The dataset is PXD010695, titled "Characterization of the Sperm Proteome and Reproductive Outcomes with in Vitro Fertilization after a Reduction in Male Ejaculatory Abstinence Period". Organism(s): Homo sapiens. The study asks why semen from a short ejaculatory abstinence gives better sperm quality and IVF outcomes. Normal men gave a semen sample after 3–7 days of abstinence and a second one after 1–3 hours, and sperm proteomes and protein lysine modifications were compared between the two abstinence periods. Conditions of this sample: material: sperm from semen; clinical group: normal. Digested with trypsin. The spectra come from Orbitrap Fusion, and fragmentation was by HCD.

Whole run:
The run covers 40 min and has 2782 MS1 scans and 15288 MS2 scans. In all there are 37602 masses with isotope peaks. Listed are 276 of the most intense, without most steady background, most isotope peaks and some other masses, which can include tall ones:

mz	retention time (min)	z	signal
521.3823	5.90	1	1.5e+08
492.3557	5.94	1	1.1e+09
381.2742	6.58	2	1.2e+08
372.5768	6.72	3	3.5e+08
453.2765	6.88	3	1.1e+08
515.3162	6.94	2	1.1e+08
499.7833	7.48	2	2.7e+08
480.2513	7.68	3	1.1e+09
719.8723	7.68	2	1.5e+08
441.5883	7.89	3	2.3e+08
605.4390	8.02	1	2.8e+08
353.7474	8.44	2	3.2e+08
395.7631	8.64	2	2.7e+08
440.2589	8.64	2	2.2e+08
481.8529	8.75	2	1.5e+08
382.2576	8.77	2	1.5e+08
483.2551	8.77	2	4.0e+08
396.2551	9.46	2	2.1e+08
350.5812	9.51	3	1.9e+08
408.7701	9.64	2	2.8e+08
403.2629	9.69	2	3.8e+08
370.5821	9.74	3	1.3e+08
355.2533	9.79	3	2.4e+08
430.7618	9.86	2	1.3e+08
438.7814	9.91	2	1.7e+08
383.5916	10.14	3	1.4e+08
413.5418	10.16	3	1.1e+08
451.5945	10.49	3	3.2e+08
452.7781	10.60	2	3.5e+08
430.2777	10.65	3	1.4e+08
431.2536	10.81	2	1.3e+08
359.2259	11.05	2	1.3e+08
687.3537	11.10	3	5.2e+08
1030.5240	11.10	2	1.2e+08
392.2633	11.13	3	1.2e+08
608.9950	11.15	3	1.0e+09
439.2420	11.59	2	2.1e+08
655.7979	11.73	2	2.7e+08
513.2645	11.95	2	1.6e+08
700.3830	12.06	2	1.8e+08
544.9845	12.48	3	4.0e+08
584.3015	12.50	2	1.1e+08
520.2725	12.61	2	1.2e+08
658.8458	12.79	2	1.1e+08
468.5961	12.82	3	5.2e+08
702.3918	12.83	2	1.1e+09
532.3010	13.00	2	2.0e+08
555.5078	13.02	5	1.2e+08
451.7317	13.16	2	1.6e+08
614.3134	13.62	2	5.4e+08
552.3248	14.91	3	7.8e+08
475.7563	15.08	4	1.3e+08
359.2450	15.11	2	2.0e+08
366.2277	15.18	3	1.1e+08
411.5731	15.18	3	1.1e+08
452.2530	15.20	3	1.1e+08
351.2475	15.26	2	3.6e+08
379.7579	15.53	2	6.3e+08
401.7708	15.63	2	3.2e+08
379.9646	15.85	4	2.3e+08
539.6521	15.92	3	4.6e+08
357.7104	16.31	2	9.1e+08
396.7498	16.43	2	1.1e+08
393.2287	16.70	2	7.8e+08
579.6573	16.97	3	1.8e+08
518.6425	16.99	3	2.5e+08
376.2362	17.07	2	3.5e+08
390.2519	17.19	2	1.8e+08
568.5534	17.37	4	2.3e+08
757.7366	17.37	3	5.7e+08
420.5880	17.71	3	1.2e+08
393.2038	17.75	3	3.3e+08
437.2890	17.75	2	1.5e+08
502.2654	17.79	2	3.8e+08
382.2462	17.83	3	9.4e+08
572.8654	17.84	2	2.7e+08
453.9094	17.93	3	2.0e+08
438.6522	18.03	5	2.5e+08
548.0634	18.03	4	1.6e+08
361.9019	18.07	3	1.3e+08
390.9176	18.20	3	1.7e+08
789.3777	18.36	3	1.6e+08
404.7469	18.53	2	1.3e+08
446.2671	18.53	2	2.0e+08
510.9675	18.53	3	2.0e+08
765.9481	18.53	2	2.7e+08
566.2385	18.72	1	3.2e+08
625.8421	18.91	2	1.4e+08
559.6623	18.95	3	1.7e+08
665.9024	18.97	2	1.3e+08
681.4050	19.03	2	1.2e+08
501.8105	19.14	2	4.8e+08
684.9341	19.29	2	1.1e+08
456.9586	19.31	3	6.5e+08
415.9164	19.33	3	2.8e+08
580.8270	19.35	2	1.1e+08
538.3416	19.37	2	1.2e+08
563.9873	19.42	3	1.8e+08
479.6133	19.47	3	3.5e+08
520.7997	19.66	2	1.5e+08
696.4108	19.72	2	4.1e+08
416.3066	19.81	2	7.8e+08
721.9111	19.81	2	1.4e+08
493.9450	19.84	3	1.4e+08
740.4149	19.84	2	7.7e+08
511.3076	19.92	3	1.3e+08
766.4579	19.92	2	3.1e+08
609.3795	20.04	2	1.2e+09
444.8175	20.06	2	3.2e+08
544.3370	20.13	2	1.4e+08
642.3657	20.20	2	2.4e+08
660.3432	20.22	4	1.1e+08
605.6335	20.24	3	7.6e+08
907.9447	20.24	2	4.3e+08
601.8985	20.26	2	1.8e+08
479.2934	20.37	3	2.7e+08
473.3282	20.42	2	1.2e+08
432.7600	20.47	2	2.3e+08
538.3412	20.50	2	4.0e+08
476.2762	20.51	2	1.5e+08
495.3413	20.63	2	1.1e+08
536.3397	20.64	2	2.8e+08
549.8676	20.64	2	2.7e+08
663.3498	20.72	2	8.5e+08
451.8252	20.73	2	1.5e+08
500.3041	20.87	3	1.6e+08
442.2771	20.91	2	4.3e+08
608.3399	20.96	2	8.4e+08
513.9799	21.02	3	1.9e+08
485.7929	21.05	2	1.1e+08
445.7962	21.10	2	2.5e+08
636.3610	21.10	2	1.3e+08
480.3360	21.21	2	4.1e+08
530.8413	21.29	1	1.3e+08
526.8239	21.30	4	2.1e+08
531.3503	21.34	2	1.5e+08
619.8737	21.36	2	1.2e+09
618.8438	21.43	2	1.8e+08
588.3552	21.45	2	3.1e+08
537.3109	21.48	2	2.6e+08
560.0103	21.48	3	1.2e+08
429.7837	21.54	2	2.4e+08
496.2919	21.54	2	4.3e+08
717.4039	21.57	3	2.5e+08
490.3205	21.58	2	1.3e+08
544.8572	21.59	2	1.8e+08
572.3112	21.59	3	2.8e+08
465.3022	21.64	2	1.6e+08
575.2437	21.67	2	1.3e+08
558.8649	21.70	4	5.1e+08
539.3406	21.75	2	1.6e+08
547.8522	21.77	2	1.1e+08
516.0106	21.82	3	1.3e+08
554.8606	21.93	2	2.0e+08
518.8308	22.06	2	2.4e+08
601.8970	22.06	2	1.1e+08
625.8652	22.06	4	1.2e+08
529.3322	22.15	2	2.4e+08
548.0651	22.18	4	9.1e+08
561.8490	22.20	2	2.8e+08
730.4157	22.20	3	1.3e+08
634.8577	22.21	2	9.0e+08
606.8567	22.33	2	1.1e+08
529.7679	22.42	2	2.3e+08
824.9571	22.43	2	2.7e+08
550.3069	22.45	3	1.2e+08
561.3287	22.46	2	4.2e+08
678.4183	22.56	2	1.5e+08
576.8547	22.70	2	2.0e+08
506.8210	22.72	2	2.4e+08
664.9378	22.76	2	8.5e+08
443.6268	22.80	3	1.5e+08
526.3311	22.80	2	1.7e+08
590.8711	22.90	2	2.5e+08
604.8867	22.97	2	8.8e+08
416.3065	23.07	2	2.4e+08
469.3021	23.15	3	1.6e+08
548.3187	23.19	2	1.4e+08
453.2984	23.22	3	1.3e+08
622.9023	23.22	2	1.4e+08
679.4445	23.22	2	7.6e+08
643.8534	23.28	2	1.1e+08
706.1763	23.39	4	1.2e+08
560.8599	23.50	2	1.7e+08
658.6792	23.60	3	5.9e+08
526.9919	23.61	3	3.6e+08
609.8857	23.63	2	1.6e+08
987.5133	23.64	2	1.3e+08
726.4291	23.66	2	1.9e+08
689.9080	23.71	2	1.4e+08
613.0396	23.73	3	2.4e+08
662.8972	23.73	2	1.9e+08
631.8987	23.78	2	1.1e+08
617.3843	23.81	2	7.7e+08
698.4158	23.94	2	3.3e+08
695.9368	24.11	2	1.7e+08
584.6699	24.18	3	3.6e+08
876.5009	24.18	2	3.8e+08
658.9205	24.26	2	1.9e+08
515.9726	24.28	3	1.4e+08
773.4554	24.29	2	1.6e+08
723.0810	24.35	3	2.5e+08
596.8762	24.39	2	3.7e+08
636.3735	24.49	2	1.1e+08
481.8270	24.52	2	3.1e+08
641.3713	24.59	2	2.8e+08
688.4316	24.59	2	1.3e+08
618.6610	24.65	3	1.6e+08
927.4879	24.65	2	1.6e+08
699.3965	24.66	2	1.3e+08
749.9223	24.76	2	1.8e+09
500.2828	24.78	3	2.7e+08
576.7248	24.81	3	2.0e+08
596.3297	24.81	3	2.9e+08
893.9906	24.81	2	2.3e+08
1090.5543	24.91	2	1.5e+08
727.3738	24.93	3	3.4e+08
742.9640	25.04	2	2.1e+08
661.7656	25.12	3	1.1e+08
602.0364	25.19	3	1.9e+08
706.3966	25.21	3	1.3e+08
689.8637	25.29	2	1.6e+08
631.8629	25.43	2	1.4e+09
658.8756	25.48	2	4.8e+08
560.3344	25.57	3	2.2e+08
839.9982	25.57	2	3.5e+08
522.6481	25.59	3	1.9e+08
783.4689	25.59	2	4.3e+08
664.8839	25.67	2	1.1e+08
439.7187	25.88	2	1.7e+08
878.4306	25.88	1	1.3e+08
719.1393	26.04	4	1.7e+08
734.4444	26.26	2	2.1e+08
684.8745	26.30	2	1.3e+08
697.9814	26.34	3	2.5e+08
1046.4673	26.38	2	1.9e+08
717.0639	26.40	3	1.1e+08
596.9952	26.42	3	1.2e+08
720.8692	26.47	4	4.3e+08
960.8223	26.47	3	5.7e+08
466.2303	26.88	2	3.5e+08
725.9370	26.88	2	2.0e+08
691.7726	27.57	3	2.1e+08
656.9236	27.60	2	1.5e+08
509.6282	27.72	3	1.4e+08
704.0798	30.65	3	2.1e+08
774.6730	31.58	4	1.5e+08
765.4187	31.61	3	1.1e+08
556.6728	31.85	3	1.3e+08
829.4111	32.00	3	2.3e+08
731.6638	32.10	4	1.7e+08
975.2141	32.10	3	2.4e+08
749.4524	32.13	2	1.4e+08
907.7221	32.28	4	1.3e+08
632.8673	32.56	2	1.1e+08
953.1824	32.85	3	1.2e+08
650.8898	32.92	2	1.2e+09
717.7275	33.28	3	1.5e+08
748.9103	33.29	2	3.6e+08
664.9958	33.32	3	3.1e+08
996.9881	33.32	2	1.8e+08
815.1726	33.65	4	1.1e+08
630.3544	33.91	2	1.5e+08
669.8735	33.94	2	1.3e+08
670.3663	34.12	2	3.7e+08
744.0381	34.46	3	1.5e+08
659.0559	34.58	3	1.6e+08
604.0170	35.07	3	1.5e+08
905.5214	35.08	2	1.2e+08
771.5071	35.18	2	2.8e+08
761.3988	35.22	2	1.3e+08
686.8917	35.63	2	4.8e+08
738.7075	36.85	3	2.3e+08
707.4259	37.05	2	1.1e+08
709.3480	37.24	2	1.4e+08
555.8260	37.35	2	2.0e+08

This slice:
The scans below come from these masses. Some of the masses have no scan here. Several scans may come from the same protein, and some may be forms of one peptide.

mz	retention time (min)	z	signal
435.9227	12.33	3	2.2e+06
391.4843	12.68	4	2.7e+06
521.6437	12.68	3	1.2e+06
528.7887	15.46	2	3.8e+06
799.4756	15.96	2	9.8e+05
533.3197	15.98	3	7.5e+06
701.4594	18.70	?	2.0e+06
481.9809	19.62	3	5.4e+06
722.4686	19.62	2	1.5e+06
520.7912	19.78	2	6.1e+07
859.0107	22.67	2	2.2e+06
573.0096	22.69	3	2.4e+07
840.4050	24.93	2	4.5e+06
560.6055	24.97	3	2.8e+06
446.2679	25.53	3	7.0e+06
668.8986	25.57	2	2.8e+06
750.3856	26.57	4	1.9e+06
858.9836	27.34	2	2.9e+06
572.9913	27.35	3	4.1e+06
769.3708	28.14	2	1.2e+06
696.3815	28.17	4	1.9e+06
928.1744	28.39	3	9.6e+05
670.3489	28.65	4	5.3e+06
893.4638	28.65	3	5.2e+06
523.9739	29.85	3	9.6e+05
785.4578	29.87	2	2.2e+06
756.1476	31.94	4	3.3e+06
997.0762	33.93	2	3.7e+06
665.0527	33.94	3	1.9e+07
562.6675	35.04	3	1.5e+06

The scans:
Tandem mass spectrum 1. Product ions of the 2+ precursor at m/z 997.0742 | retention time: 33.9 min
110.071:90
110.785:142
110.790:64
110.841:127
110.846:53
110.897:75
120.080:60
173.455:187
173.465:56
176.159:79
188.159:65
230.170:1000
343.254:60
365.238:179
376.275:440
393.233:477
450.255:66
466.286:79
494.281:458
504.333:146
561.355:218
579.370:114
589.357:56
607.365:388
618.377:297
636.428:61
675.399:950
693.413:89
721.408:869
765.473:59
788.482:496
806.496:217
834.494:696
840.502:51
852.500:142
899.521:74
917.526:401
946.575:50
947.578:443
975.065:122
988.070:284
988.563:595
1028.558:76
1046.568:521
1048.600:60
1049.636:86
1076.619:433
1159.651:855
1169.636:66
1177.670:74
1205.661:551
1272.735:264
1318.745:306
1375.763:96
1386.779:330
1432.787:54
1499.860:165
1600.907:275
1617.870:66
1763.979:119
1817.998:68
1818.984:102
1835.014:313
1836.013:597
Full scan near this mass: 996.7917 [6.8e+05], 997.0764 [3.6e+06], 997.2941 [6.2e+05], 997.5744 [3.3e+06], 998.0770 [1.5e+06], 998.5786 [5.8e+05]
Peak labels: cleaved tag at 230.170 | y5 at 675.399 | b4 at 721.408 | y9 at 1159.651 | b5 at 834.494 | prec-NH3^2+ at 988.563 | b8 at 1205.661 | y8 at 1046.568 | y6 at 788.482 | b1 at 393.233 | b2 at 494.281 | b6 at 947.578 | y1 at 376.275 | b7 at 1076.619 | y7 at 917.526 | b3 at 607.365 | y11 at 1386.779 | b9 at 1318.745 | y4 at 618.377 | prec-H2O^2+ at 988.070 | y13 at 1600.907 | y10 at 1272.735 | y3 at 561.355 | a5 at 806.496 | a1 at 365.238 | y12 at 1499.860 | y2 at 504.333 | a3 at 579.370 | b10 at 1375.763 | a4 at 693.413 | a2 at 466.286 | y8-H2O at 1028.558 | y7-H2O at 899.521 | a8 at 1177.670 | b13 at 1617.870 | b3-H2O at 589.357 | b11 at 1432.787
Ranked matches:
1. [TMT6plex]-YTLNILEEIGGGQK[TMT6plex]: 99%
Source protein: Plastin-2 (LCP1, P13796)

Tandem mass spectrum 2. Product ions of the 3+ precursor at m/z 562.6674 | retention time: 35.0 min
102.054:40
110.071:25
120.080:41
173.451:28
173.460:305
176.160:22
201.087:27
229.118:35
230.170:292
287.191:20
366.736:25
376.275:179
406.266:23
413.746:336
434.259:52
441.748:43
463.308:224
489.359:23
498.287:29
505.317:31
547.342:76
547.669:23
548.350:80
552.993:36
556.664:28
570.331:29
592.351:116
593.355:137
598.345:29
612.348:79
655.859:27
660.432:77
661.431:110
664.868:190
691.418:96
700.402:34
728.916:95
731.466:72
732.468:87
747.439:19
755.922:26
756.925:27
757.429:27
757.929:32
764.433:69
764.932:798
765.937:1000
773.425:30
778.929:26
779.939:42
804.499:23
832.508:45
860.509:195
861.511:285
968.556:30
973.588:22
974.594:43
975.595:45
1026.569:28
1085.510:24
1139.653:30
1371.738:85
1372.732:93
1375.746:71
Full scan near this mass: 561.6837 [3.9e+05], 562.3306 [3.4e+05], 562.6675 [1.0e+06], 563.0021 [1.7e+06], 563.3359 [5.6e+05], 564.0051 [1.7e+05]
Peak labels: cleaved tag at 230.170 | y2 at 463.308 | y1 at 376.275 | y3 at 592.351 | y4 at 691.418 | b4 at 660.432 | b3 at 547.342 | b5 at 731.466 | b2 at 434.259 | imm. F at 120.080 | imm. E at 102.054 | y10^2+ at 700.402 | y8 at 1139.653 | y8^2+ at 570.331 | prec-H2O^3+ at 556.664 | y7 at 1026.569 | a2 at 406.266 | y5 at 804.499 | b1 at 287.191
Ranked matches:
1. [TMT6plex]-GFIIAEIVESK[TMT6plex], carrying a sodium ion in place of a proton (+21.982 Da) at an undetermined site: 90%
Source protein: Protein-glutamine gamma-glutamyltransferase 4 (TGM4, P49221)

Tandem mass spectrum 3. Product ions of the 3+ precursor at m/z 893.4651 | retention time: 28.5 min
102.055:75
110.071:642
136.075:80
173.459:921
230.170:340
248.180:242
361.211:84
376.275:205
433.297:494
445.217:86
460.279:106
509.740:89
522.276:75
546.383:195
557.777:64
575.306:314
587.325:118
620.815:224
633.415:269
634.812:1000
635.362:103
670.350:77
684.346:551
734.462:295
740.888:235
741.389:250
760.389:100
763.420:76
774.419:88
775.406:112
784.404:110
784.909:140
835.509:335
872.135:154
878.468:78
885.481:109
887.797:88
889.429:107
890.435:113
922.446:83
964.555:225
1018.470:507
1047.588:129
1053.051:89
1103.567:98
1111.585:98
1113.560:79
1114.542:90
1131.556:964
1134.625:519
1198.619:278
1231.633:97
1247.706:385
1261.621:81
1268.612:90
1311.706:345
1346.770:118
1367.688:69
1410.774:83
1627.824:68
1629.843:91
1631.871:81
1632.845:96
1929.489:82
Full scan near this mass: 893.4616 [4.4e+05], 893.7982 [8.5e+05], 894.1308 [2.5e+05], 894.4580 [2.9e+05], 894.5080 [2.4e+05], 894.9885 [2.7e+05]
Peak labels: b9^2+ at 634.812 | b8 at 1131.556 | imm. H at 110.071 | b10^2+ at 684.346 | y9-CH4SO at 1134.625 | b7 at 1018.470 | y2 at 433.297 | y10-CH4SO at 1247.706 | y10 at 1311.706 | cleaved tag at 230.170 | y6 at 835.509 | b3 at 575.306 | y5 at 734.462 | y9 at 1198.619 | y4 at 633.415 | b11^2+ 13C at 741.389 | b11^2+ at 740.888 | y7 at 964.555 | y1 at 376.275 | y3 at 546.383 | prec-CH4SO^3+ at 872.135 | b12^2+ 13C at 784.909 | y8-CH4SO at 1047.588 | y11-CH4SO at 1346.770 | b6 13C at 890.435 | b12^2+ at 784.404 | b6 at 889.429 | b2 at 460.279 | b5 at 760.389 | a8 at 1103.567 | y8 at 1111.585 | b9 at 1268.612 | prec-NH3^3+ at 887.797 | y12^2+ at 774.419 | b1 at 361.211 | y11 at 1410.774 | b14^2+ at 922.446 | imm. E at 102.055 | b10 at 1367.688
Ranked matches:
1. [TMT6plex]-MVN[Deamidated]GQEELHVISM[Oxidation]ETTSIGK[TMT6plex]: 99%
Source protein: Protein-glutamine gamma-glutamyltransferase 4 (TGM4, P49221)

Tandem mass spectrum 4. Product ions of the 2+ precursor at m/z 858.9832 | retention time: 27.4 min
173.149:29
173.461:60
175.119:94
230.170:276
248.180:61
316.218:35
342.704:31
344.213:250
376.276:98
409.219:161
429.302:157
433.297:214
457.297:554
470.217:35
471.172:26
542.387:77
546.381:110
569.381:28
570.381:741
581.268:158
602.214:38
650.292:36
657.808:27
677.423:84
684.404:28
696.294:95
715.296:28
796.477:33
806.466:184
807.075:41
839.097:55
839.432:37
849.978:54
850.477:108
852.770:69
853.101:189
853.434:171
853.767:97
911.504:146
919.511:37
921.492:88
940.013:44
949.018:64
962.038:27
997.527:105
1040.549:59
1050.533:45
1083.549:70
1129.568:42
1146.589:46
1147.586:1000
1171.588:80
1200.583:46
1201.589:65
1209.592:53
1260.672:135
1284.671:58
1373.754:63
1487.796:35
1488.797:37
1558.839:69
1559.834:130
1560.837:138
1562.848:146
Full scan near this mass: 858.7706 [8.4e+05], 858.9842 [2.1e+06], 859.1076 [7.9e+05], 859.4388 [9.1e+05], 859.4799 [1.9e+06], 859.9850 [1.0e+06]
Peak labels: y8 at 1147.586 | b3 at 570.381 | b2 at 457.297 | cleaved tag at 230.170 | b1 at 344.213 | y2 at 433.297 | y5 at 806.466 | a2 at 429.302 | b6 at 911.504 | y9 at 1260.672 | y3 at 546.381 | prec-NH3^2+ at 850.477 | y1 at 376.276 | y6 at 921.492 | y4 at 677.423 | b8 at 1171.588 | a3 at 542.387 | y10 at 1373.754 | b7 at 1040.549 | b9 at 1284.671 | prec-H2O^2+ at 849.978 | y7 at 1050.533 | y8-H2O at 1129.568 | internal-PEDEM at 602.214 | a1 at 316.218 | b5 at 796.477 | internal-PEDEMI at 715.296 | internal-PEDE at 471.172
Ranked matches:
1. [TMT6plex]-NLLPEDEMIGK[TMT6plex]: 99%
Source protein: Coiled-coil domain-containing protein 7 (CCDC7, Q96M83)

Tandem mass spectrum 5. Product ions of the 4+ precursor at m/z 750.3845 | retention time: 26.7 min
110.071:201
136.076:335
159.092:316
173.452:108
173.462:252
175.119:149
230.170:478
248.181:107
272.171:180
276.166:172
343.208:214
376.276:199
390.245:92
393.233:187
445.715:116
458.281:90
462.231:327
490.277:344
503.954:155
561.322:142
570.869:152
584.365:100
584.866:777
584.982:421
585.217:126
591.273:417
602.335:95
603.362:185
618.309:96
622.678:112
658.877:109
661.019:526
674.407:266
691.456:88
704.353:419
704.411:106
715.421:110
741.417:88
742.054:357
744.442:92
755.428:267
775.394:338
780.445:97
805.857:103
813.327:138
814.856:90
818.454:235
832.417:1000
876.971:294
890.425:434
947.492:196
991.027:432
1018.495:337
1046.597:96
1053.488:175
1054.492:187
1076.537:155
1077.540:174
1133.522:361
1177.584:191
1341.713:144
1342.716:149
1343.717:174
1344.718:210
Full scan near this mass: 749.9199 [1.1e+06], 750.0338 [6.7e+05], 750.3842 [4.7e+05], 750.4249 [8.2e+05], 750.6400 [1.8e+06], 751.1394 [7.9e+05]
Peak labels: y8 at 832.417 | b6^2+ at 584.866 | b13^3+ at 661.019 | cleaved tag at 230.170 | b13^2+ at 991.027 | b11^3+ at 584.982 | y6 at 704.353 | y5 at 591.273 | y10 at 1133.522 | b15^3+ at 742.054 | y7 at 775.394 | y9 at 1018.495 | imm. Y at 136.076 | y4 at 462.231 | imm. W at 159.092 | b11^2+ at 876.971 | b9^2+ at 755.428 | b4 at 674.407 | imm. H at 110.071 | b1 at 393.233 | y2 at 276.166 | b9^3+ at 503.954 | y1 at 175.119 | b3 at 561.322 | internal-PEN[Deamidated]QD at 585.217 | b12^3+ at 622.678 | internal-K[TMT6plex]PE at 584.365 | b6^3+ at 390.245
Ranked matches:
1. [TMT6plex]-YPALHK[TMT6plex]PEN[Deamidated]QDIDWGALEGETR: 95%
Source protein: Plastin-2 (LCP1, P13796)

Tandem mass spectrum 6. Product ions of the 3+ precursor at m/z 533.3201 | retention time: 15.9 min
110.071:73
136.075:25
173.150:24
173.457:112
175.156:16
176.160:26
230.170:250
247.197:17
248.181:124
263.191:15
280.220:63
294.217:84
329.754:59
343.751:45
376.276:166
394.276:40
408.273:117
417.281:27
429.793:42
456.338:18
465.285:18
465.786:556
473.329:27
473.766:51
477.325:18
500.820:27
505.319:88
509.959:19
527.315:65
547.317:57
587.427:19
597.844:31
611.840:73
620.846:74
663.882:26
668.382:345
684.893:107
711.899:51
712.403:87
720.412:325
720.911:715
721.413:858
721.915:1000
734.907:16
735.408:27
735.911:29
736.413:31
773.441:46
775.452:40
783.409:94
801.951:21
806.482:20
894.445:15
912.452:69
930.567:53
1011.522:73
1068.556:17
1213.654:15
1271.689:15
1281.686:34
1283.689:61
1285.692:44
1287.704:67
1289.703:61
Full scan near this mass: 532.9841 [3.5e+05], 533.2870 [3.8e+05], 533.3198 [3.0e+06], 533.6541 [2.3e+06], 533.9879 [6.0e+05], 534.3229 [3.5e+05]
Peak labels: b4^2+ at 465.786 | y3 at 668.382 | cleaved tag at 230.170 | y1 at 376.276 | b3^2+ at 408.273 | y4 at 783.409 | y2 at 505.319 | b1^2+ at 294.217 | y6 at 1011.522 | b6^2+ at 611.840 | y5 at 912.452 | prec-H2O^3+ at 527.315 | b5^2+ at 547.317 | b4 at 930.567 | b2^2+ at 343.751 | imm. Y at 136.075 | b1 at 587.427 | y5-H2O at 894.445
Ranked matches:
1. [TMT6plex]-K[TMT6plex]VEDYEK[TMT6plex]: 99%
Source protein: Dynein regulatory complex protein 1 (DRC1, Q96MC2)

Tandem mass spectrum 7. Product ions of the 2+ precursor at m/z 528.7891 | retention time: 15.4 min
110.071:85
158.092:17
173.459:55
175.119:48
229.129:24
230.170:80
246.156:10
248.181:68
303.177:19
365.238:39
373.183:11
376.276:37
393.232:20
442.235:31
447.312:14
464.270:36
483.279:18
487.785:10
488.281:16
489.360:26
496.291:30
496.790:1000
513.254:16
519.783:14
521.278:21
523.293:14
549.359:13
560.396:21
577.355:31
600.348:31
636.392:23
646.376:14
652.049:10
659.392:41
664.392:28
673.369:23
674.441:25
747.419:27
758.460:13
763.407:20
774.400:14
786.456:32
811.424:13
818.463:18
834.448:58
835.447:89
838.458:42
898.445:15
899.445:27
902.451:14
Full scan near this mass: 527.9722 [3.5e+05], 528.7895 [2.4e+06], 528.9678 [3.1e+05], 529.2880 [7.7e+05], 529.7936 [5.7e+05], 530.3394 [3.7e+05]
Peak labels: prec-CH4SO^2+ at 496.790 | cleaved tag at 230.170 | y1 at 175.119 | a1 at 365.238 | b2 at 464.270 | y6-CH4SO at 600.348 | b3 at 577.355 | b4 at 664.392 | b5-CH4SO at 747.419 | y2-NH3 at 229.129 | a4 at 636.392 | b1 at 393.232 | b6-CH4SO at 818.463 | y1-NH3 at 158.092 | b4-H2O at 646.376 | prec-H2O^2+ at 519.783 | a3 at 549.359 | b5 at 811.424 | y2 at 246.156
Ranked matches:
1. [TMT6plex]-YAISM[Oxidation]AR: 90%
Source protein: Plastin-2 (LCP1, P13796)

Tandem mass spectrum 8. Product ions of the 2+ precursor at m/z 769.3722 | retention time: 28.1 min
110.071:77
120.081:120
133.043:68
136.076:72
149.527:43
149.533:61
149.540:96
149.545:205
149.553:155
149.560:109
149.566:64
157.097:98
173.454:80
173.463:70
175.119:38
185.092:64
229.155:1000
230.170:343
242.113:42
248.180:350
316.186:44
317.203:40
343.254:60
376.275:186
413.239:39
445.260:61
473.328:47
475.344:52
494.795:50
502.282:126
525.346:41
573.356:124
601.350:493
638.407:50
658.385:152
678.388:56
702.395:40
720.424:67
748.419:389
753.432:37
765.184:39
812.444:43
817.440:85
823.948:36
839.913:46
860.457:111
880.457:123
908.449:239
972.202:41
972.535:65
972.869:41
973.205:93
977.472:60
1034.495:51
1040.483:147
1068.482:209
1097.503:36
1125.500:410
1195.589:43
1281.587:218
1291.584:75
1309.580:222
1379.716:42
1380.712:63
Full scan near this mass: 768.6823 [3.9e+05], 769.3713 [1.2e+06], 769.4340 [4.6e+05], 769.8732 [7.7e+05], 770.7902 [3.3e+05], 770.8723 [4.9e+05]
Peak labels: y2 at 229.155 | b4 at 601.350 | b8 at 1125.500 | b5 at 748.419 | cleaved tag at 230.170 | b6 at 908.449 | b10 at 1309.580 | a10 at 1281.587 | b7 at 1068.482 | a7 at 1040.483 | b3 at 502.282 | a4 at 573.356 | a6 at 880.457 | imm. F at 120.081 | internal-GV at 157.097 | b10-H2O at 1291.584 | imm. C(cam) at 133.043 | a5 at 720.424 | internal-PS at 185.092 | b2 at 445.260 | y3 at 316.186 | internal-GPS at 242.113 | b1 at 317.203 | y4 at 413.239 | a8 at 1097.503
Ranked matches:
1. [TMT6plex]-SQGVFC[Carbamidomethyl]C[Carbamidomethyl]GPSPL: 99%
Source protein: Protein-glutamine gamma-glutamyltransferase 4 (TGM4, P49221)

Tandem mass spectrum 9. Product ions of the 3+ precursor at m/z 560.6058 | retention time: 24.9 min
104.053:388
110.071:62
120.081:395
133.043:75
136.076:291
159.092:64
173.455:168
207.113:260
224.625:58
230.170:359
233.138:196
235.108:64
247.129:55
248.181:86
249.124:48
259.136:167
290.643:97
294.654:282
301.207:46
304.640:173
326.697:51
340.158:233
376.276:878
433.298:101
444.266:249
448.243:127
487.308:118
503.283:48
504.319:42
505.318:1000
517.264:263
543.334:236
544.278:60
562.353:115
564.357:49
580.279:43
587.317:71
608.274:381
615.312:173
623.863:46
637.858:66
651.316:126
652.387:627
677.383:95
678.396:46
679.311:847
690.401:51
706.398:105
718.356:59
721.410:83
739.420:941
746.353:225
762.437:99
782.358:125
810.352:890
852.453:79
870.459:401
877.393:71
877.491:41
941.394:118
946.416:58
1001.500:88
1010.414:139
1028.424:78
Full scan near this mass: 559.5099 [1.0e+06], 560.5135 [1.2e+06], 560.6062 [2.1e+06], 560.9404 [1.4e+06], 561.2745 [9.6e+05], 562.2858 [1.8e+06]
Peak labels: y2 at 505.318 | y4 at 739.420 | b5 at 810.352 | y1 at 376.276 | b4 at 679.311 | y3 at 652.387 | y5 at 870.459 | imm. F at 120.081 | imm. M at 104.053 | b3 at 608.274 | cleaved tag at 230.170 | internal-SF-CO at 207.113 | b5-CH4SO at 746.353 | b4-CH4SO at 615.312 | b7-H2O at 1010.414 | b2 at 448.243 | a4 at 651.316 | a5 at 782.358 | y2-H2O at 487.308 | b6 at 941.394 | y6 at 1001.500 | y4-H2O at 721.410 | y5-H2O at 852.453 | b7 at 1028.424 | imm. C(cam) at 133.043 | b6-CH4SO at 877.393 | internal-SF at 235.108 | b3-CH4SO at 544.278 | y3^2+ at 326.697 | b1 at 301.207 | a3 at 580.279
Ranked matches:
1. [TMT6plex]-AM[Oxidation]C[Carbamidomethyl]AMMSFEK[TMT6plex]: 99%
Source protein: Protein-glutamine gamma-glutamyltransferase 4 (TGM4, P49221)

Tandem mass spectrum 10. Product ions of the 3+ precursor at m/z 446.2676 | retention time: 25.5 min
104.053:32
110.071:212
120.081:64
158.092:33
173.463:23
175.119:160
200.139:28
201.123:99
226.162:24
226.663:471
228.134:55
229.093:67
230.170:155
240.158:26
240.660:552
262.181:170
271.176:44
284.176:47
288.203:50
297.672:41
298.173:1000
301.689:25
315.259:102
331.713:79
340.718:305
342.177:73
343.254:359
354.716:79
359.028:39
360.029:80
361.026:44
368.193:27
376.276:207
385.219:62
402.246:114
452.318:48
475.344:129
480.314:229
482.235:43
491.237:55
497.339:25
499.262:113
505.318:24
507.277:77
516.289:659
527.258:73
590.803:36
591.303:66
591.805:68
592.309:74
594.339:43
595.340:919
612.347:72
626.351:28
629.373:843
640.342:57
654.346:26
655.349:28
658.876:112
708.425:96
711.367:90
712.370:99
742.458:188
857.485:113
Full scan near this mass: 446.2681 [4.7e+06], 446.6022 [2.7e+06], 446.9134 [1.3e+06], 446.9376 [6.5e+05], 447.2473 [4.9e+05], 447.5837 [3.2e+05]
Peak labels: b3^2+ at 298.173 | b3 at 595.340 | y5 at 629.373 | y4 at 516.289 | b2^2+ at 240.660 | b1 at 343.254 | b2 at 480.314 | imm. H at 110.071 | y6 at 742.458 | y1 at 175.119 | cleaved tag at 230.170 | y3 at 402.246 | y4-NH3 at 499.262 | y7 at 857.485 | a1 at 315.259 | b4 at 708.425 | b4^2+ at 354.716 | internal-LNN at 342.177 | y5-NH3 at 612.347 | internal-NN at 229.093 | y3-NH3 at 385.219 | internal-LN at 228.134 | y2 at 288.203 | a2 at 452.318 | y2-NH3 at 271.176 | y1-NH3 at 158.092 | internal-LN-CO at 200.139
Ranked matches:
1. [TMT6plex]-LHDILNNLR: 99%
Source protein: Dynein regulatory complex protein 1 (DRC1, Q96MC2)

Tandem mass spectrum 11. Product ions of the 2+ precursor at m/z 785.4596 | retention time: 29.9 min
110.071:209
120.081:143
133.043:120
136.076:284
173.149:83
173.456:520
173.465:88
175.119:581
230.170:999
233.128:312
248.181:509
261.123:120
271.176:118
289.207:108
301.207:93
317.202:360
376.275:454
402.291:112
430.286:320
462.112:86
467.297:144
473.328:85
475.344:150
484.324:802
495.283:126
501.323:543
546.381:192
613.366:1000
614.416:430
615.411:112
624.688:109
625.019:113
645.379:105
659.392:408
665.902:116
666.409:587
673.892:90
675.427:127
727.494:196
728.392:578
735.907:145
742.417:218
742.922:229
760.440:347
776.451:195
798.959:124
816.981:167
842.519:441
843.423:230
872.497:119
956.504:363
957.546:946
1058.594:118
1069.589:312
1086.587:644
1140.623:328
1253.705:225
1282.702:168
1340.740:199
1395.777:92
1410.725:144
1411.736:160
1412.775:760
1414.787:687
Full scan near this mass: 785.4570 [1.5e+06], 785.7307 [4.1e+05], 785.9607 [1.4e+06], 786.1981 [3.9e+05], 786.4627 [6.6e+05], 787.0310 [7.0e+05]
Peak labels: y5 at 613.366 | cleaved tag at 230.170 | b7 at 957.546 | y4 at 484.324 | b8 at 1086.587 | y1 at 175.119 | y6 at 728.392 | b3 at 501.323 | b6 at 842.519 | y8 at 956.504 | b1 at 317.202 | y10 at 1140.623 | b2 at 430.286 | y9 at 1069.589 | y7 at 843.423 | y11 at 1253.705 | b5 at 727.494 | prec-H2O^2+ at 776.451 | b10 at 1282.702 | y4-NH3 at 467.297 | a8 at 1058.594 | y2-NH3 at 271.176 | a2 at 402.291 | a1 at 289.207 | a3 at 473.328
Ranked matches:
1. [TMT6plex]-SLAILDDEPVIR: 99%
Source protein: Protein-glutamine gamma-glutamyltransferase 4 (TGM4, P49221)

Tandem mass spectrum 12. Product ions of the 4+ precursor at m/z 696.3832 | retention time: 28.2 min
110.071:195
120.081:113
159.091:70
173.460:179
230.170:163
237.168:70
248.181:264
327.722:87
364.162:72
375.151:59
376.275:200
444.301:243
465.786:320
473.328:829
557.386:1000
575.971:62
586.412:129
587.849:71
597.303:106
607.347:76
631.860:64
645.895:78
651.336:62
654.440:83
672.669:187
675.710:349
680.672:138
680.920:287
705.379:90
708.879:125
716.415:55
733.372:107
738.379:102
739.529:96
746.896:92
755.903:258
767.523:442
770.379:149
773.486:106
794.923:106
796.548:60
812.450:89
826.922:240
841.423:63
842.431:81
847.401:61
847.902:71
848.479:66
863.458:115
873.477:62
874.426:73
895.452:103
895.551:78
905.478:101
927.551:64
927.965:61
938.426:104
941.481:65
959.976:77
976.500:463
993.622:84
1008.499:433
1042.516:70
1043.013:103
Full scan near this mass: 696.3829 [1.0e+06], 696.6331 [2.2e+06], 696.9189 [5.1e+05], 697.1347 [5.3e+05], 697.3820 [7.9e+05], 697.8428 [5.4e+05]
Peak labels: y2 at 473.328 | b9^2+ at 755.903 | y1 at 376.275 | cleaved tag at 230.170 | y3 at 586.412 | imm. F at 120.081 | b14^2+ 13C at 1043.013 | b12^2+ at 905.478 | b9-H2O^2+ at 746.896 | b8^2+ at 705.379 | b10^2+ at 812.450 | y2^2+ at 237.168 | b14^2+ at 1042.516 | b7^2+ at 631.860
Ranked matches:
1. [TMT6plex]-K[TMT6plex]FLDGNEM[Oxidation]TLADC[Carbamidomethyl]NLLPK[TMT6plex]: 99%
Source protein: Chloride intracellular channel protein 4 (CLIC4, Q9Y696)

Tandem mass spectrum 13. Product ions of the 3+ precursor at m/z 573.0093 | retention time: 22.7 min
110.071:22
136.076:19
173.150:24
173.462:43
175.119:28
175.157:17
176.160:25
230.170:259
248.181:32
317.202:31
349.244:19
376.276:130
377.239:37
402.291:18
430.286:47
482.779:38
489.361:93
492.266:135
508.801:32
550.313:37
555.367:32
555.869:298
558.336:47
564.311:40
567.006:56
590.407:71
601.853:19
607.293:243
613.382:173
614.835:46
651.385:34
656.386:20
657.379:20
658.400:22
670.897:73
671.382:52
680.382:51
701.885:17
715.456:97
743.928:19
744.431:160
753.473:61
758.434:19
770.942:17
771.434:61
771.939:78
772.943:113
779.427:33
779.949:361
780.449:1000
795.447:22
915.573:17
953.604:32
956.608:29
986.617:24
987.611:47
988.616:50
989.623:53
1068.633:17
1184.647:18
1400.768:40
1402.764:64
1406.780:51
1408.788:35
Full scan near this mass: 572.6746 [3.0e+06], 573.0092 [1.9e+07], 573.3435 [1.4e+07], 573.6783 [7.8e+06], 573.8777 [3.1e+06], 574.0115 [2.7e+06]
Peak labels: y5^2+ at 555.869 | cleaved tag at 230.170 | b3 at 607.293 | y6^2+ at 613.382 | b2 at 492.266 | y1 at 376.276 | y2 at 489.361 | y7^2+ at 670.897 | y3 at 590.407 | y4 at 753.473 | prec-H2O^3+ at 567.006 | b7^2+ at 671.382 | b6^2+ at 614.835 | b5^2+ at 564.311 | b4^2+ at 482.779 | b1 at 377.239 | imm. Y at 136.076 | a1 at 349.244
Ranked matches:
1. [TMT6plex]-FDDK[TMT6plex]YTLK[TMT6plex]: 99%
Source protein: Signal peptidase complex subunit 2 (SPCS2, Q15005)

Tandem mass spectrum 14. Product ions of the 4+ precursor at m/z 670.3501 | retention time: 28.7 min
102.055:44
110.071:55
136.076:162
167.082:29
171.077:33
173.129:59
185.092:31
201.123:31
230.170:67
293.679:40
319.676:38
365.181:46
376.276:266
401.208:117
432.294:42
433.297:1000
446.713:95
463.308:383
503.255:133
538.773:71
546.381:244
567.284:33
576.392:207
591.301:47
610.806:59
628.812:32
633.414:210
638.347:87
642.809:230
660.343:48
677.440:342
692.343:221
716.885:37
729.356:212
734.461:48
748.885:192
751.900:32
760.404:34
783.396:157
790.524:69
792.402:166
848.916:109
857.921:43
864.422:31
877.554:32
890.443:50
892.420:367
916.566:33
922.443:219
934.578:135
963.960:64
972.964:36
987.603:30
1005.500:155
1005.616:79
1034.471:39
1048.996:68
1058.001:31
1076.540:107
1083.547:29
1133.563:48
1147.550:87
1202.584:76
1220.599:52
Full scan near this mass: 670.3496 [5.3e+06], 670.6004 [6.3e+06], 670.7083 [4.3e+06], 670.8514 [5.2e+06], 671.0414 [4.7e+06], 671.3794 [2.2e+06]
Same neutral mass as scan 3, at another charge and at about the same time. A modification may sit on another residue here, which would move the fragments between the two sites. Shared peaks include scan 3's b14^2+, y1, y2, y3, y4 and y5.
Peak labels: y2 at 433.297 | y1 at 376.276 | y3 at 546.381 | b9^2+ at 642.809 | b10^2+ at 692.343 | b14^2+ at 922.443 | y4 at 633.414 | b11^2+ at 748.885 | b12^2+ at 792.402 | b12-H2O^2+ at 783.396 | b13-H2O^2+ at 848.916 | b8 at 1147.550 | cleaved tag at 230.170 | b15-H2O^2+ at 963.960 | internal-IS-CO at 173.129 | imm. H at 110.071 | y5 at 734.461 | b3 at 591.301 | imm. E at 102.055 | b13^2+ at 857.921 | b7 at 1034.471 | b15^2+ at 972.964 | internal-IS at 201.123 | b17-H2O^2+ at 1058.001 | b8-CH4SO at 1083.547
Ranked matches:
1. [TMT6plex]-M[Oxidation]VN[Deamidated]GQEELHVISMETTSIGK[TMT6plex]: 98%
Source protein: Protein-glutamine gamma-glutamyltransferase 4 (TGM4, P49221)

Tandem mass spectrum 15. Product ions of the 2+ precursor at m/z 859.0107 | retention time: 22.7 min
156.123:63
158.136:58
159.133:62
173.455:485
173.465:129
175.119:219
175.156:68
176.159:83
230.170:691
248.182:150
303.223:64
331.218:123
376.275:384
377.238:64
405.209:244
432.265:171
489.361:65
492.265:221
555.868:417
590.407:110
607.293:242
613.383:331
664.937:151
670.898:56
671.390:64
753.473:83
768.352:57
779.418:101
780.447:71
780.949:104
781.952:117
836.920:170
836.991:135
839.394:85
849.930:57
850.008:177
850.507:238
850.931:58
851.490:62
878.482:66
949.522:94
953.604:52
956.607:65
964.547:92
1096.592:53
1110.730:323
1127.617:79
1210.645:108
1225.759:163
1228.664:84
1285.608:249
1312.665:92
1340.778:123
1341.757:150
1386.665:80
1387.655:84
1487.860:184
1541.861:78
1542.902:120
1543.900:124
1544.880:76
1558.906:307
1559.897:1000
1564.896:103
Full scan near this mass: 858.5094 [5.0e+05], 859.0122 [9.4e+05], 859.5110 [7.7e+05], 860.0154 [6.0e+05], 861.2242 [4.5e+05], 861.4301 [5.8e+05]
Same neutral mass as scan 13, at another charge and at about the same time. Shared peaks include that scan's b3, y1, y2, y3, y4, y5^2+, y6^2+ and y7^2+.
Peak labels: cleaved tag at 230.170 | y5^2+ at 555.868 | y1 at 376.275 | y6^2+ at 613.383 | y5 at 1110.730 | b3 at 607.293 | prec-NH3^2+ at 850.507 | b2 at 492.265 | prec-H2O^2+ at 850.008 | y6 at 1225.759 | b7 at 1341.757 | y7 at 1340.778 | y3 at 590.407 | b6-H2O at 1210.645 | b4 at 964.547 | b6 at 1228.664 | y4 at 753.473 | b5 at 1127.617 | y2 at 489.361 | b1 at 377.238 | y7^2+ at 670.898
Ranked matches:
1. [TMT6plex]-FDDK[TMT6plex]YTLK[TMT6plex]: 99%
Source protein: Signal peptidase complex subunit 2 (SPCS2, Q15005)

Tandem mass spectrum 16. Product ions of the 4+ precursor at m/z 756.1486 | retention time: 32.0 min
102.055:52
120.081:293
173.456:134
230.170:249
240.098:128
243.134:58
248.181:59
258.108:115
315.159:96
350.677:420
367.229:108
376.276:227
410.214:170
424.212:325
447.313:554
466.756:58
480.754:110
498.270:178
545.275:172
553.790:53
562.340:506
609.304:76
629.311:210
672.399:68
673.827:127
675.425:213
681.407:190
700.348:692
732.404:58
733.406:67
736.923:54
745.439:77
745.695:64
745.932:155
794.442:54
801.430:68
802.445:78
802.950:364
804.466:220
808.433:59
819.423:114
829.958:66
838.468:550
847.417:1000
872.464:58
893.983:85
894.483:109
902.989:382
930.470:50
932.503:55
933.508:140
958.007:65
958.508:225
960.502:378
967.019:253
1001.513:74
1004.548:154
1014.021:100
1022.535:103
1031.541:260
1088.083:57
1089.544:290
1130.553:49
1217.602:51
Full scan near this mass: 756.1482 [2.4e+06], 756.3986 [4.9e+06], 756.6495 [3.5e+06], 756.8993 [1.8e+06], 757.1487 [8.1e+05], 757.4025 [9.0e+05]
Peak labels: b5 at 847.417 | b4 at 700.348 | y2 at 447.313 | y11^2+ at 838.468 | y3 at 562.340 | b4^2+ at 350.677 | y12^2+ at 902.989 | b6 at 960.502 | y10^2+ at 802.950 | b5^2+ at 424.212 | imm. F at 120.081 | b7 at 1089.544 | y14^2+ at 1031.541 | y13^2+ at 967.019 | cleaved tag at 230.170 | y1 at 376.276 | y13-NH3^2+ at 958.508 | y5 at 804.466 | y4 at 675.425 | b3 at 629.311 | y8^2+ at 681.407 | b2 at 498.270 | b7^2+ at 545.275 | y9^2+ at 745.932 | y7 at 1004.548 | y6 at 933.508 | internal-EQ-H2O at 240.098 | b9^2+ at 673.827 | internal-EQ at 258.108 | a5 at 819.423 | b6^2+ at 480.754 | y12-NH3^2+ at 894.483 | b1 at 367.229 | y14-H2O^2+ at 1022.535 | b3^2+ at 315.159 | y12-H2O^2+ at 893.983 | b8^2+ at 609.304 | y8-H2O^2+ at 672.399 | y11-NH3^2+ at 829.958 | y13-H2O^2+ at 958.007 | internal-IE at 243.134 | y15^2+ at 1088.083 | a6 at 932.503 | y10-NH3^2+ at 794.442 | y9-H2O^2+ at 736.923 | imm. E at 102.055 | b8 at 1217.602
Ranked matches:
1. [TMT6plex]-HMMAFIEQEANEK[TMT6plex]AEEIDAK[TMT6plex]: 99%
Source protein: V-type proton ATPase subunit E 1 (ATP6V1E1, P36543) (or a close relative)

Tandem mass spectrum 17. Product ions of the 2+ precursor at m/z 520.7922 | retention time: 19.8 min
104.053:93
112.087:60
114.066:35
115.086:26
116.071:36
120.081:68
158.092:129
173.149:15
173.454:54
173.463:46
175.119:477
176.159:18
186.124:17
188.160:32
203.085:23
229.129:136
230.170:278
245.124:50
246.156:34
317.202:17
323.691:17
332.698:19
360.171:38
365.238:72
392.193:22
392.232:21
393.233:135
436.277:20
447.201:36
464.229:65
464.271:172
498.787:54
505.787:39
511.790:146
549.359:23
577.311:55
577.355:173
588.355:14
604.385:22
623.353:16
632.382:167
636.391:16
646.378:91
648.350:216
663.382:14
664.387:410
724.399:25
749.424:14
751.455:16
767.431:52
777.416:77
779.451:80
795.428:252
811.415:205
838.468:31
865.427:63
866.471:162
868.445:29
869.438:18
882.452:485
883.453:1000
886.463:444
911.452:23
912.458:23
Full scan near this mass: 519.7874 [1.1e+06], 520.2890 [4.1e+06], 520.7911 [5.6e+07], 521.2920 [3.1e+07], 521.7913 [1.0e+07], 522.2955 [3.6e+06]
Against scan 7, this peptide measures about 15.99 Da lighter. Recurring here: scan 7's b1, b2, b3, b4, y1 and y2. Shifted by that mass: that scan's b5 to 795.428.
Peak labels: y1 at 175.119 | b4 at 664.387 | cleaved tag at 230.170 | b5 at 795.428 | y6 at 648.350 | b3 at 577.355 | b2 at 464.271 | b6 at 866.471 | prec-H2O^2+ at 511.790 | y2-NH3 at 229.129 | b1 at 393.233 | y1-NH3 at 158.092 | imm. M at 104.053 | b4-H2O at 646.378 | b5-H2O at 777.416 | a1 at 365.238 | y4 at 464.229 | imm. R-NH3 at 112.087 | y5 at 577.311 | a5 at 767.431 | y3-NH3 at 360.171 | y4-NH3 at 447.201 | y2 at 246.156 | a6 at 838.468 | a3 at 549.359 | internal-MA at 203.085 | a2 at 436.277 | a4 at 636.391
Ranked matches:
1. [TMT6plex]-YAISMAR: 99%
Source protein: Plastin-2 (LCP1, P13796)

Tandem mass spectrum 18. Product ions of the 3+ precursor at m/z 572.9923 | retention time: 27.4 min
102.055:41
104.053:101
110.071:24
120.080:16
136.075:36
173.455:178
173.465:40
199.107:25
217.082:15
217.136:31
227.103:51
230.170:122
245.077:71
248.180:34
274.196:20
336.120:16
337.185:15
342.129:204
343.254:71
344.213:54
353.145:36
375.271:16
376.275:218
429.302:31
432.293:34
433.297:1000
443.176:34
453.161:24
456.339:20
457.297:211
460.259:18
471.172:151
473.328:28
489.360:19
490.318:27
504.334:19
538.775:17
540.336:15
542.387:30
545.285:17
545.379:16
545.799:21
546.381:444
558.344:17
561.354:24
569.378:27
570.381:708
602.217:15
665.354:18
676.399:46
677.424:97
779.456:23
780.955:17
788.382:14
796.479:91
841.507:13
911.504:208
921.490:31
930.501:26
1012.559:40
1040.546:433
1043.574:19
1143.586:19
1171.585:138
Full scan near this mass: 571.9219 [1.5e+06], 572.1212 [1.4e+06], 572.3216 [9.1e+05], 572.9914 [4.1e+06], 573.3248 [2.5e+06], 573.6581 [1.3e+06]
The same neutral mass as scan 4, at another charge and at about the same time. Recurring here: that scan's b6, b7, b8, y1, y2, y3, y4 and y6.
Peak labels: y2 at 433.297 | b3 at 570.381 | y3 at 546.381 | b7 at 1040.546 | y1 at 376.275 | b2 at 457.297 | b6 at 911.504 | internal-PED at 342.129 | internal-PEDE at 471.172 | b8 at 1171.585 | cleaved tag at 230.170 | imm. M at 104.053 | y4 at 677.424 | b5 at 796.479 | internal-ED at 245.077 | b1 at 344.213 | internal-PE at 227.103 | imm. E at 102.055 | a2 at 429.302 | y6 at 921.490 | a3 at 542.387 | internal-PE-CO at 199.107 | b5-NH3 at 779.456 | a8 at 1143.586 | internal-ED-CO at 217.082 | internal-PEDEM at 602.217
Ranked matches:
1. [TMT6plex]-NLLPEDEMIGK[TMT6plex]: 99%
Source protein: Coiled-coil domain-containing protein 7 (CCDC7, Q96M83)

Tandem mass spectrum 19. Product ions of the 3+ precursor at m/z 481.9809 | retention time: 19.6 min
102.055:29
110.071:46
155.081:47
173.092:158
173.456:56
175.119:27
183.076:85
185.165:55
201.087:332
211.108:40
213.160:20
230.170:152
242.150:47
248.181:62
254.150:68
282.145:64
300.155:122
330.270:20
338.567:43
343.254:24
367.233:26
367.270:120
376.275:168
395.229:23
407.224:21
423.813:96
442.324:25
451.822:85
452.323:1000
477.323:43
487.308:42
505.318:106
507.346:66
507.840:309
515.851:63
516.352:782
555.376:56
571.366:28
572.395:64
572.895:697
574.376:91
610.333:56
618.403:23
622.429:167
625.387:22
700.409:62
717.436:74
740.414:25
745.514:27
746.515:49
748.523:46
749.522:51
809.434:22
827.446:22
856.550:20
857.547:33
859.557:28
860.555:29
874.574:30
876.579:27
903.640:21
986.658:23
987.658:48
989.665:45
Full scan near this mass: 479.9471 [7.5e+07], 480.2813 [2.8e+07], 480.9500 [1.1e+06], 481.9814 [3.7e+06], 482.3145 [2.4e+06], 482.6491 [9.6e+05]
Peak labels: y4^2+ at 452.323 | y5^2+ at 516.352 | y6^2+ at 572.895 | b2 at 201.087 | y5-NH3^2+ at 507.840 | y1 at 376.275 | y7^2+ at 622.429 | a2 at 173.092 | cleaved tag at 230.170 | b3 at 300.155 | y2^2+ at 367.270 | y3^2+ at 423.813 | b2-H2O at 183.076 | b3-H2O at 282.145 | internal-VL-CO at 185.165 | internal-LQ at 242.150 | a1 at 102.055 | b4-H2O at 395.229 | y4 at 903.640 | internal-VL at 213.160
Ranked matches:
1. EAVLQGLK[TMT6plex]K[TMT6plex]: 99%
Source protein: Enkurin (ENKUR, Q8TC29)

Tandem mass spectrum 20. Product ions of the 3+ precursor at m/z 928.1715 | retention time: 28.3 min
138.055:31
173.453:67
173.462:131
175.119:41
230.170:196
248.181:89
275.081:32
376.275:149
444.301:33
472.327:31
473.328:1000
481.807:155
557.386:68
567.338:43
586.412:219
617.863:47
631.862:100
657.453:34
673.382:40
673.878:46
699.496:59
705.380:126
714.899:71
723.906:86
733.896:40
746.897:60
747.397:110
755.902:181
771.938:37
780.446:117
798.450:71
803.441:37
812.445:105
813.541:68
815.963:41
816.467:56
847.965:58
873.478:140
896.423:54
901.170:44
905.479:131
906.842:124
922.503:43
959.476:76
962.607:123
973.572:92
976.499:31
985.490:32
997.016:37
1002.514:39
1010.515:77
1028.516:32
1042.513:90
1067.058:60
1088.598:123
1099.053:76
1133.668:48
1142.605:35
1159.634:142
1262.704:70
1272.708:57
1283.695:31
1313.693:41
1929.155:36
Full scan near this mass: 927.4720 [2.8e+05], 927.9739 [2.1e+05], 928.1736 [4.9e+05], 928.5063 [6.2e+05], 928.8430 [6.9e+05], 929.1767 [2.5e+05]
Same neutral mass as scan 12, at another charge and at about the same time. Recurring here: scan 12's b8^2+, b9^2+, b10^2+, b12^2+, b14^2+, y1, y2 and y3.
Peak labels: y2 at 473.328 | y3 at 586.412 | cleaved tag at 230.170 | b9^2+ at 755.902 | b4^2+ at 481.807 | y1 at 376.275 | y8 at 1159.634 | b12^2+ at 905.479 | b8^2+ at 705.380 | prec-CH4SO^3+ at 906.842 | b4 at 962.607 | y7 at 1088.598 | b10^2+ at 812.445 | b7^2+ at 631.862 | y6 at 973.572 | b14^2+ at 1042.513 | b15^2+ at 1099.053 | b7 at 1262.704 | y5 at 813.541 | b9-H2O^2+ at 746.897 | y4 at 699.496 | b11^2+ at 847.965 | y9 at 1272.708 | b6 at 1133.668 | b6^2+ at 567.338 | prec-NH3^3+ at 922.503 | b10-H2O^2+ at 803.441 | y8-NH3 at 1142.605 | b13^2+ at 985.490 | internal-C[Carbamidomethyl]N at 275.081
Ranked matches:
1. [TMT6plex]-K[TMT6plex]FLDGNEM[Oxidation]TLADC[Carbamidomethyl]NLLPK[TMT6plex]: 99%
Source protein: Chloride intracellular channel protein 4 (CLIC4, Q9Y696)

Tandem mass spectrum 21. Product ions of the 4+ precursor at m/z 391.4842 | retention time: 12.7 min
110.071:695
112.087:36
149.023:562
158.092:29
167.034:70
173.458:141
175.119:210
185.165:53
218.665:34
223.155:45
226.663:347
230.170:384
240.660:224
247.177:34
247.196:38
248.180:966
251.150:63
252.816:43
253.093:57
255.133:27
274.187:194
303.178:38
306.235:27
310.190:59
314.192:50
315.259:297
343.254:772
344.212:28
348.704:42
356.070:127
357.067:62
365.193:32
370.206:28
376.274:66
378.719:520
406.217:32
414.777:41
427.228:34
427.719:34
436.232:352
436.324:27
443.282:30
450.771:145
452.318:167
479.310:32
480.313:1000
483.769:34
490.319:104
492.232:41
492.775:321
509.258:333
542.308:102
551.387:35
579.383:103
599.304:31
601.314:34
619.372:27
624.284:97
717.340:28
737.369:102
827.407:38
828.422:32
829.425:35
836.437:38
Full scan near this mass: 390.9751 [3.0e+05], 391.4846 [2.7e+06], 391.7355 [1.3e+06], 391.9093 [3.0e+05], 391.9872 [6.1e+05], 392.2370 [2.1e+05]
Peak labels: b1 at 343.254 | imm. H at 110.071 | y4^2+ at 378.719 | a1 at 315.259 | b2 at 490.319 | y1 at 376.274 | y3^2+ at 310.190 | y4^3+ at 252.816 | y4-NH3^2+ at 370.206 | y3 at 619.372
Ranked matches:
1. [TMT6plex]-IFGLFHDQK[TMT6plex]: 85%
Source protein: Guanylyl cyclase C (GUCY2C, P25092)

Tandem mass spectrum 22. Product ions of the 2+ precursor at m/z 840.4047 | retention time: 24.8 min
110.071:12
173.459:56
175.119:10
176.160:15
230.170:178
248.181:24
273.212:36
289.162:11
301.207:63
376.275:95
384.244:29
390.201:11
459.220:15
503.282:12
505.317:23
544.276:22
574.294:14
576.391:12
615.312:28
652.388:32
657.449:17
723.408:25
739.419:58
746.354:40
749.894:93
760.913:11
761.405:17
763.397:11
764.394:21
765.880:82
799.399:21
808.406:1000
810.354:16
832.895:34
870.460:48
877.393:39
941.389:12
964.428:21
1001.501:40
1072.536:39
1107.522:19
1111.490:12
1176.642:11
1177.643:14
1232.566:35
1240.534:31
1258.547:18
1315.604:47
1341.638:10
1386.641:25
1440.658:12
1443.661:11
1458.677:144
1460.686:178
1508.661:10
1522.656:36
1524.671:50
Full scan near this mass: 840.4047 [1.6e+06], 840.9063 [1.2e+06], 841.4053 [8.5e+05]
The same neutral mass as scan 9, at another charge and at about the same time. Shared peaks include scan 9's b5, b6, y1, y2, y3, y4, y5 and y6.
Peak labels: prec-CH4SO^2+ at 808.406 | cleaved tag at 230.170 | y1 at 376.275 | b1 at 301.207 | y4 at 739.419 | y5 at 870.460 | y9-CH4SO at 1315.604 | y6 at 1001.501 | b5-CH4SO at 746.354 | y7 at 1072.536 | b6-CH4SO at 877.393 | a1 at 273.212 | y8 at 1232.566 | y3 at 652.388 | b9-CH4SO at 1240.534 | b2-CH4SO at 384.244 | b4-CH4SO at 615.312 | y2 at 505.317 | b3-CH4SO at 544.276 | b7-CH4SO at 964.428 | b5 at 810.354 | b6 at 941.389 | b8-CH4SO at 1111.490
Ranked matches:
1. [TMT6plex]-AM[Oxidation]C[Carbamidomethyl]AMMSFEK[TMT6plex]: 99%
Source protein: Protein-glutamine gamma-glutamyltransferase 4 (TGM4, P49221)

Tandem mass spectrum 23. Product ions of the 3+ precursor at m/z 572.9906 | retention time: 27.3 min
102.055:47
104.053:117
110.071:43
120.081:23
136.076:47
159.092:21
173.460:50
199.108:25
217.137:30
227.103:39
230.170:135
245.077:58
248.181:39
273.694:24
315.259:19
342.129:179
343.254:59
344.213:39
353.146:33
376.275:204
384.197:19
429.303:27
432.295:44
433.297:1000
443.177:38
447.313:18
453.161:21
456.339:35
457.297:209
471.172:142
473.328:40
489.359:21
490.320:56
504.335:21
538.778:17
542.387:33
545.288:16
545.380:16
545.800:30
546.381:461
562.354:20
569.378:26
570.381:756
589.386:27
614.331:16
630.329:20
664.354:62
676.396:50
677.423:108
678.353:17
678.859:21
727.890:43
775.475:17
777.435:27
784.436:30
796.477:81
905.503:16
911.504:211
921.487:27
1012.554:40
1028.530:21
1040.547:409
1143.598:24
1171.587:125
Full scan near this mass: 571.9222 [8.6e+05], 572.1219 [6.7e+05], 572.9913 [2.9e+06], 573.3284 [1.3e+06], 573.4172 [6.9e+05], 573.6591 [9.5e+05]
Same neutral mass as scan 4, in a different charge state and at about the same time. Shared peaks include that scan's b6, b7, b8, y1, y2, y3, y4 and y6.
Peak labels: y2 at 433.297 | b3 at 570.381 | y3 at 546.381 | b7 at 1040.547 | b6 at 911.504 | b2 at 457.297 | y1 at 376.275 | internal-PED at 342.129 | internal-PEDE at 471.172 | cleaved tag at 230.170 | b8 at 1171.587 | imm. M at 104.053 | y4 at 677.423 | b5 at 796.477 | internal-ED at 245.077 | imm. E at 102.055 | a7 at 1012.554 | internal-PE at 227.103 | b1 at 344.213 | a3 at 542.387 | y6 at 921.487 | a2 at 429.303 | internal-PE-CO at 199.108 | a8 at 1143.598 | y3^2+ at 273.694
Ranked matches:
1. [TMT6plex]-NLLPEDEMIGK[TMT6plex]: 99%
Source protein: Coiled-coil domain-containing protein 7 (CCDC7, Q96M83)

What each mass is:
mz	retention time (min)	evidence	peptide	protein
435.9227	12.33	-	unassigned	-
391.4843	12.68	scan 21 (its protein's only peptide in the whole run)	[TMT6plex]-IFGLFHDQK[TMT6plex]	GUCY2C (rests on one peptide)
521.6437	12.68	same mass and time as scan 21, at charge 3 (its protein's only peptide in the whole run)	[TMT6plex]-IFGLFHDQK[TMT6plex]	GUCY2C (rests on one peptide)
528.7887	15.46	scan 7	[TMT6plex]-YAISM[Oxidation]AR	LCP1
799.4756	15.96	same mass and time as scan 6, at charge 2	[TMT6plex]-K[TMT6plex]VEDYEK[TMT6plex]	DRC1
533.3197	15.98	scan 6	[TMT6plex]-K[TMT6plex]VEDYEK[TMT6plex]	DRC1
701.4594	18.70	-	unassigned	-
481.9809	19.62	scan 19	EAVLQGLK[TMT6plex]K[TMT6plex]	ENKUR
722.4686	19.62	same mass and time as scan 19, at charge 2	EAVLQGLK[TMT6plex]K[TMT6plex]	ENKUR
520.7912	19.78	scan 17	[TMT6plex]-YAISMAR	LCP1
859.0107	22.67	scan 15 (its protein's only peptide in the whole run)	[TMT6plex]-FDDK[TMT6plex]YTLK[TMT6plex]	SPCS2 (rests on one peptide)
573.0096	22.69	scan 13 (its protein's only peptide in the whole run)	[TMT6plex]-FDDK[TMT6plex]YTLK[TMT6plex]	SPCS2 (rests on one peptide)
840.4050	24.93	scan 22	[TMT6plex]-AM[Oxidation]C[Carbamidomethyl]AMMSFEK[TMT6plex]	TGM4
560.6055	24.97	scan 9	[TMT6plex]-AM[Oxidation]C[Carbamidomethyl]AMMSFEK[TMT6plex]	TGM4
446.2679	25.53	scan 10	[TMT6plex]-LHDILNNLR	DRC1
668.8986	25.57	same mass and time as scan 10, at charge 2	[TMT6plex]-LHDILNNLR	DRC1
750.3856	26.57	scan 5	[TMT6plex]-YPALHK[TMT6plex]PEN[Deamidated]QDIDWGALEGETR	LCP1
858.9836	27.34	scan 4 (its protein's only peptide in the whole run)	[TMT6plex]-NLLPEDEMIGK[TMT6plex]	CCDC7 (rests on one peptide)
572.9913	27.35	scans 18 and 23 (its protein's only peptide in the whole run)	[TMT6plex]-NLLPEDEMIGK[TMT6plex]	CCDC7 (rests on one peptide)
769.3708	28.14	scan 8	[TMT6plex]-SQGVFC[Carbamidomethyl]C[Carbamidomethyl]GPSPL	TGM4
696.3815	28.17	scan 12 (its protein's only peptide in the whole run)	[TMT6plex]-K[TMT6plex]FLDGNEM[Oxidation]TLADC[Carbamidomethyl]NLLPK[TMT6plex]	CLIC4 (rests on one peptide)
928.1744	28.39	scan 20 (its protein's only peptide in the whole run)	[TMT6plex]-K[TMT6plex]FLDGNEM[Oxidation]TLADC[Carbamidomethyl]NLLPK[TMT6plex]	CLIC4 (rests on one peptide)
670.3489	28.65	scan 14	[TMT6plex]-M[Oxidation]VN[Deamidated]GQEELHVISMETTSIGK[TMT6plex]	TGM4
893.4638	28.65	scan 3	[TMT6plex]-MVN[Deamidated]GQEELHVISM[Oxidation]ETTSIGK[TMT6plex]	TGM4
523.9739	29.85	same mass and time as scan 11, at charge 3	[TMT6plex]-SLAILDDEPVIR	TGM4
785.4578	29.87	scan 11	[TMT6plex]-SLAILDDEPVIR	TGM4
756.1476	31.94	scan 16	[TMT6plex]-HMMAFIEQEANEK[TMT6plex]AEEIDAK[TMT6plex]	ATP6V1E1 (or a close relative)
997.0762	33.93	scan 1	[TMT6plex]-YTLNILEEIGGGQK[TMT6plex]	LCP1
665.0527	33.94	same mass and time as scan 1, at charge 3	[TMT6plex]-YTLNILEEIGGGQK[TMT6plex]	LCP1
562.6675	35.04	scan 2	[TMT6plex]-GFIIAEIVESK[TMT6plex] and a sodium ion in place of a proton (+21.982 Da), position not fixed by the fragments	TGM4

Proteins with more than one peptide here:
- Scans 1, 5, 7 and 17: 3 peptides of Plastin-2 (LCP1, P13796). These scans cover residues 374-395, 502-515 and 585-591 of its 627 residues.
- Scans 2, 3, 8, 9, 11, 14 and 22: 5 peptides of Protein-glutamine gamma-glutamyltransferase 4 (TGM4, P49221). These scans cover residues 215-224, 357-368, 400-419 and 551-573 of its 684 residues.
- Scans 6 and 10: 2 peptides of Dynein regulatory complex protein 1 (DRC1, Q96MC2). These scans cover residues 265-271 and 344-352 of its 740 residues.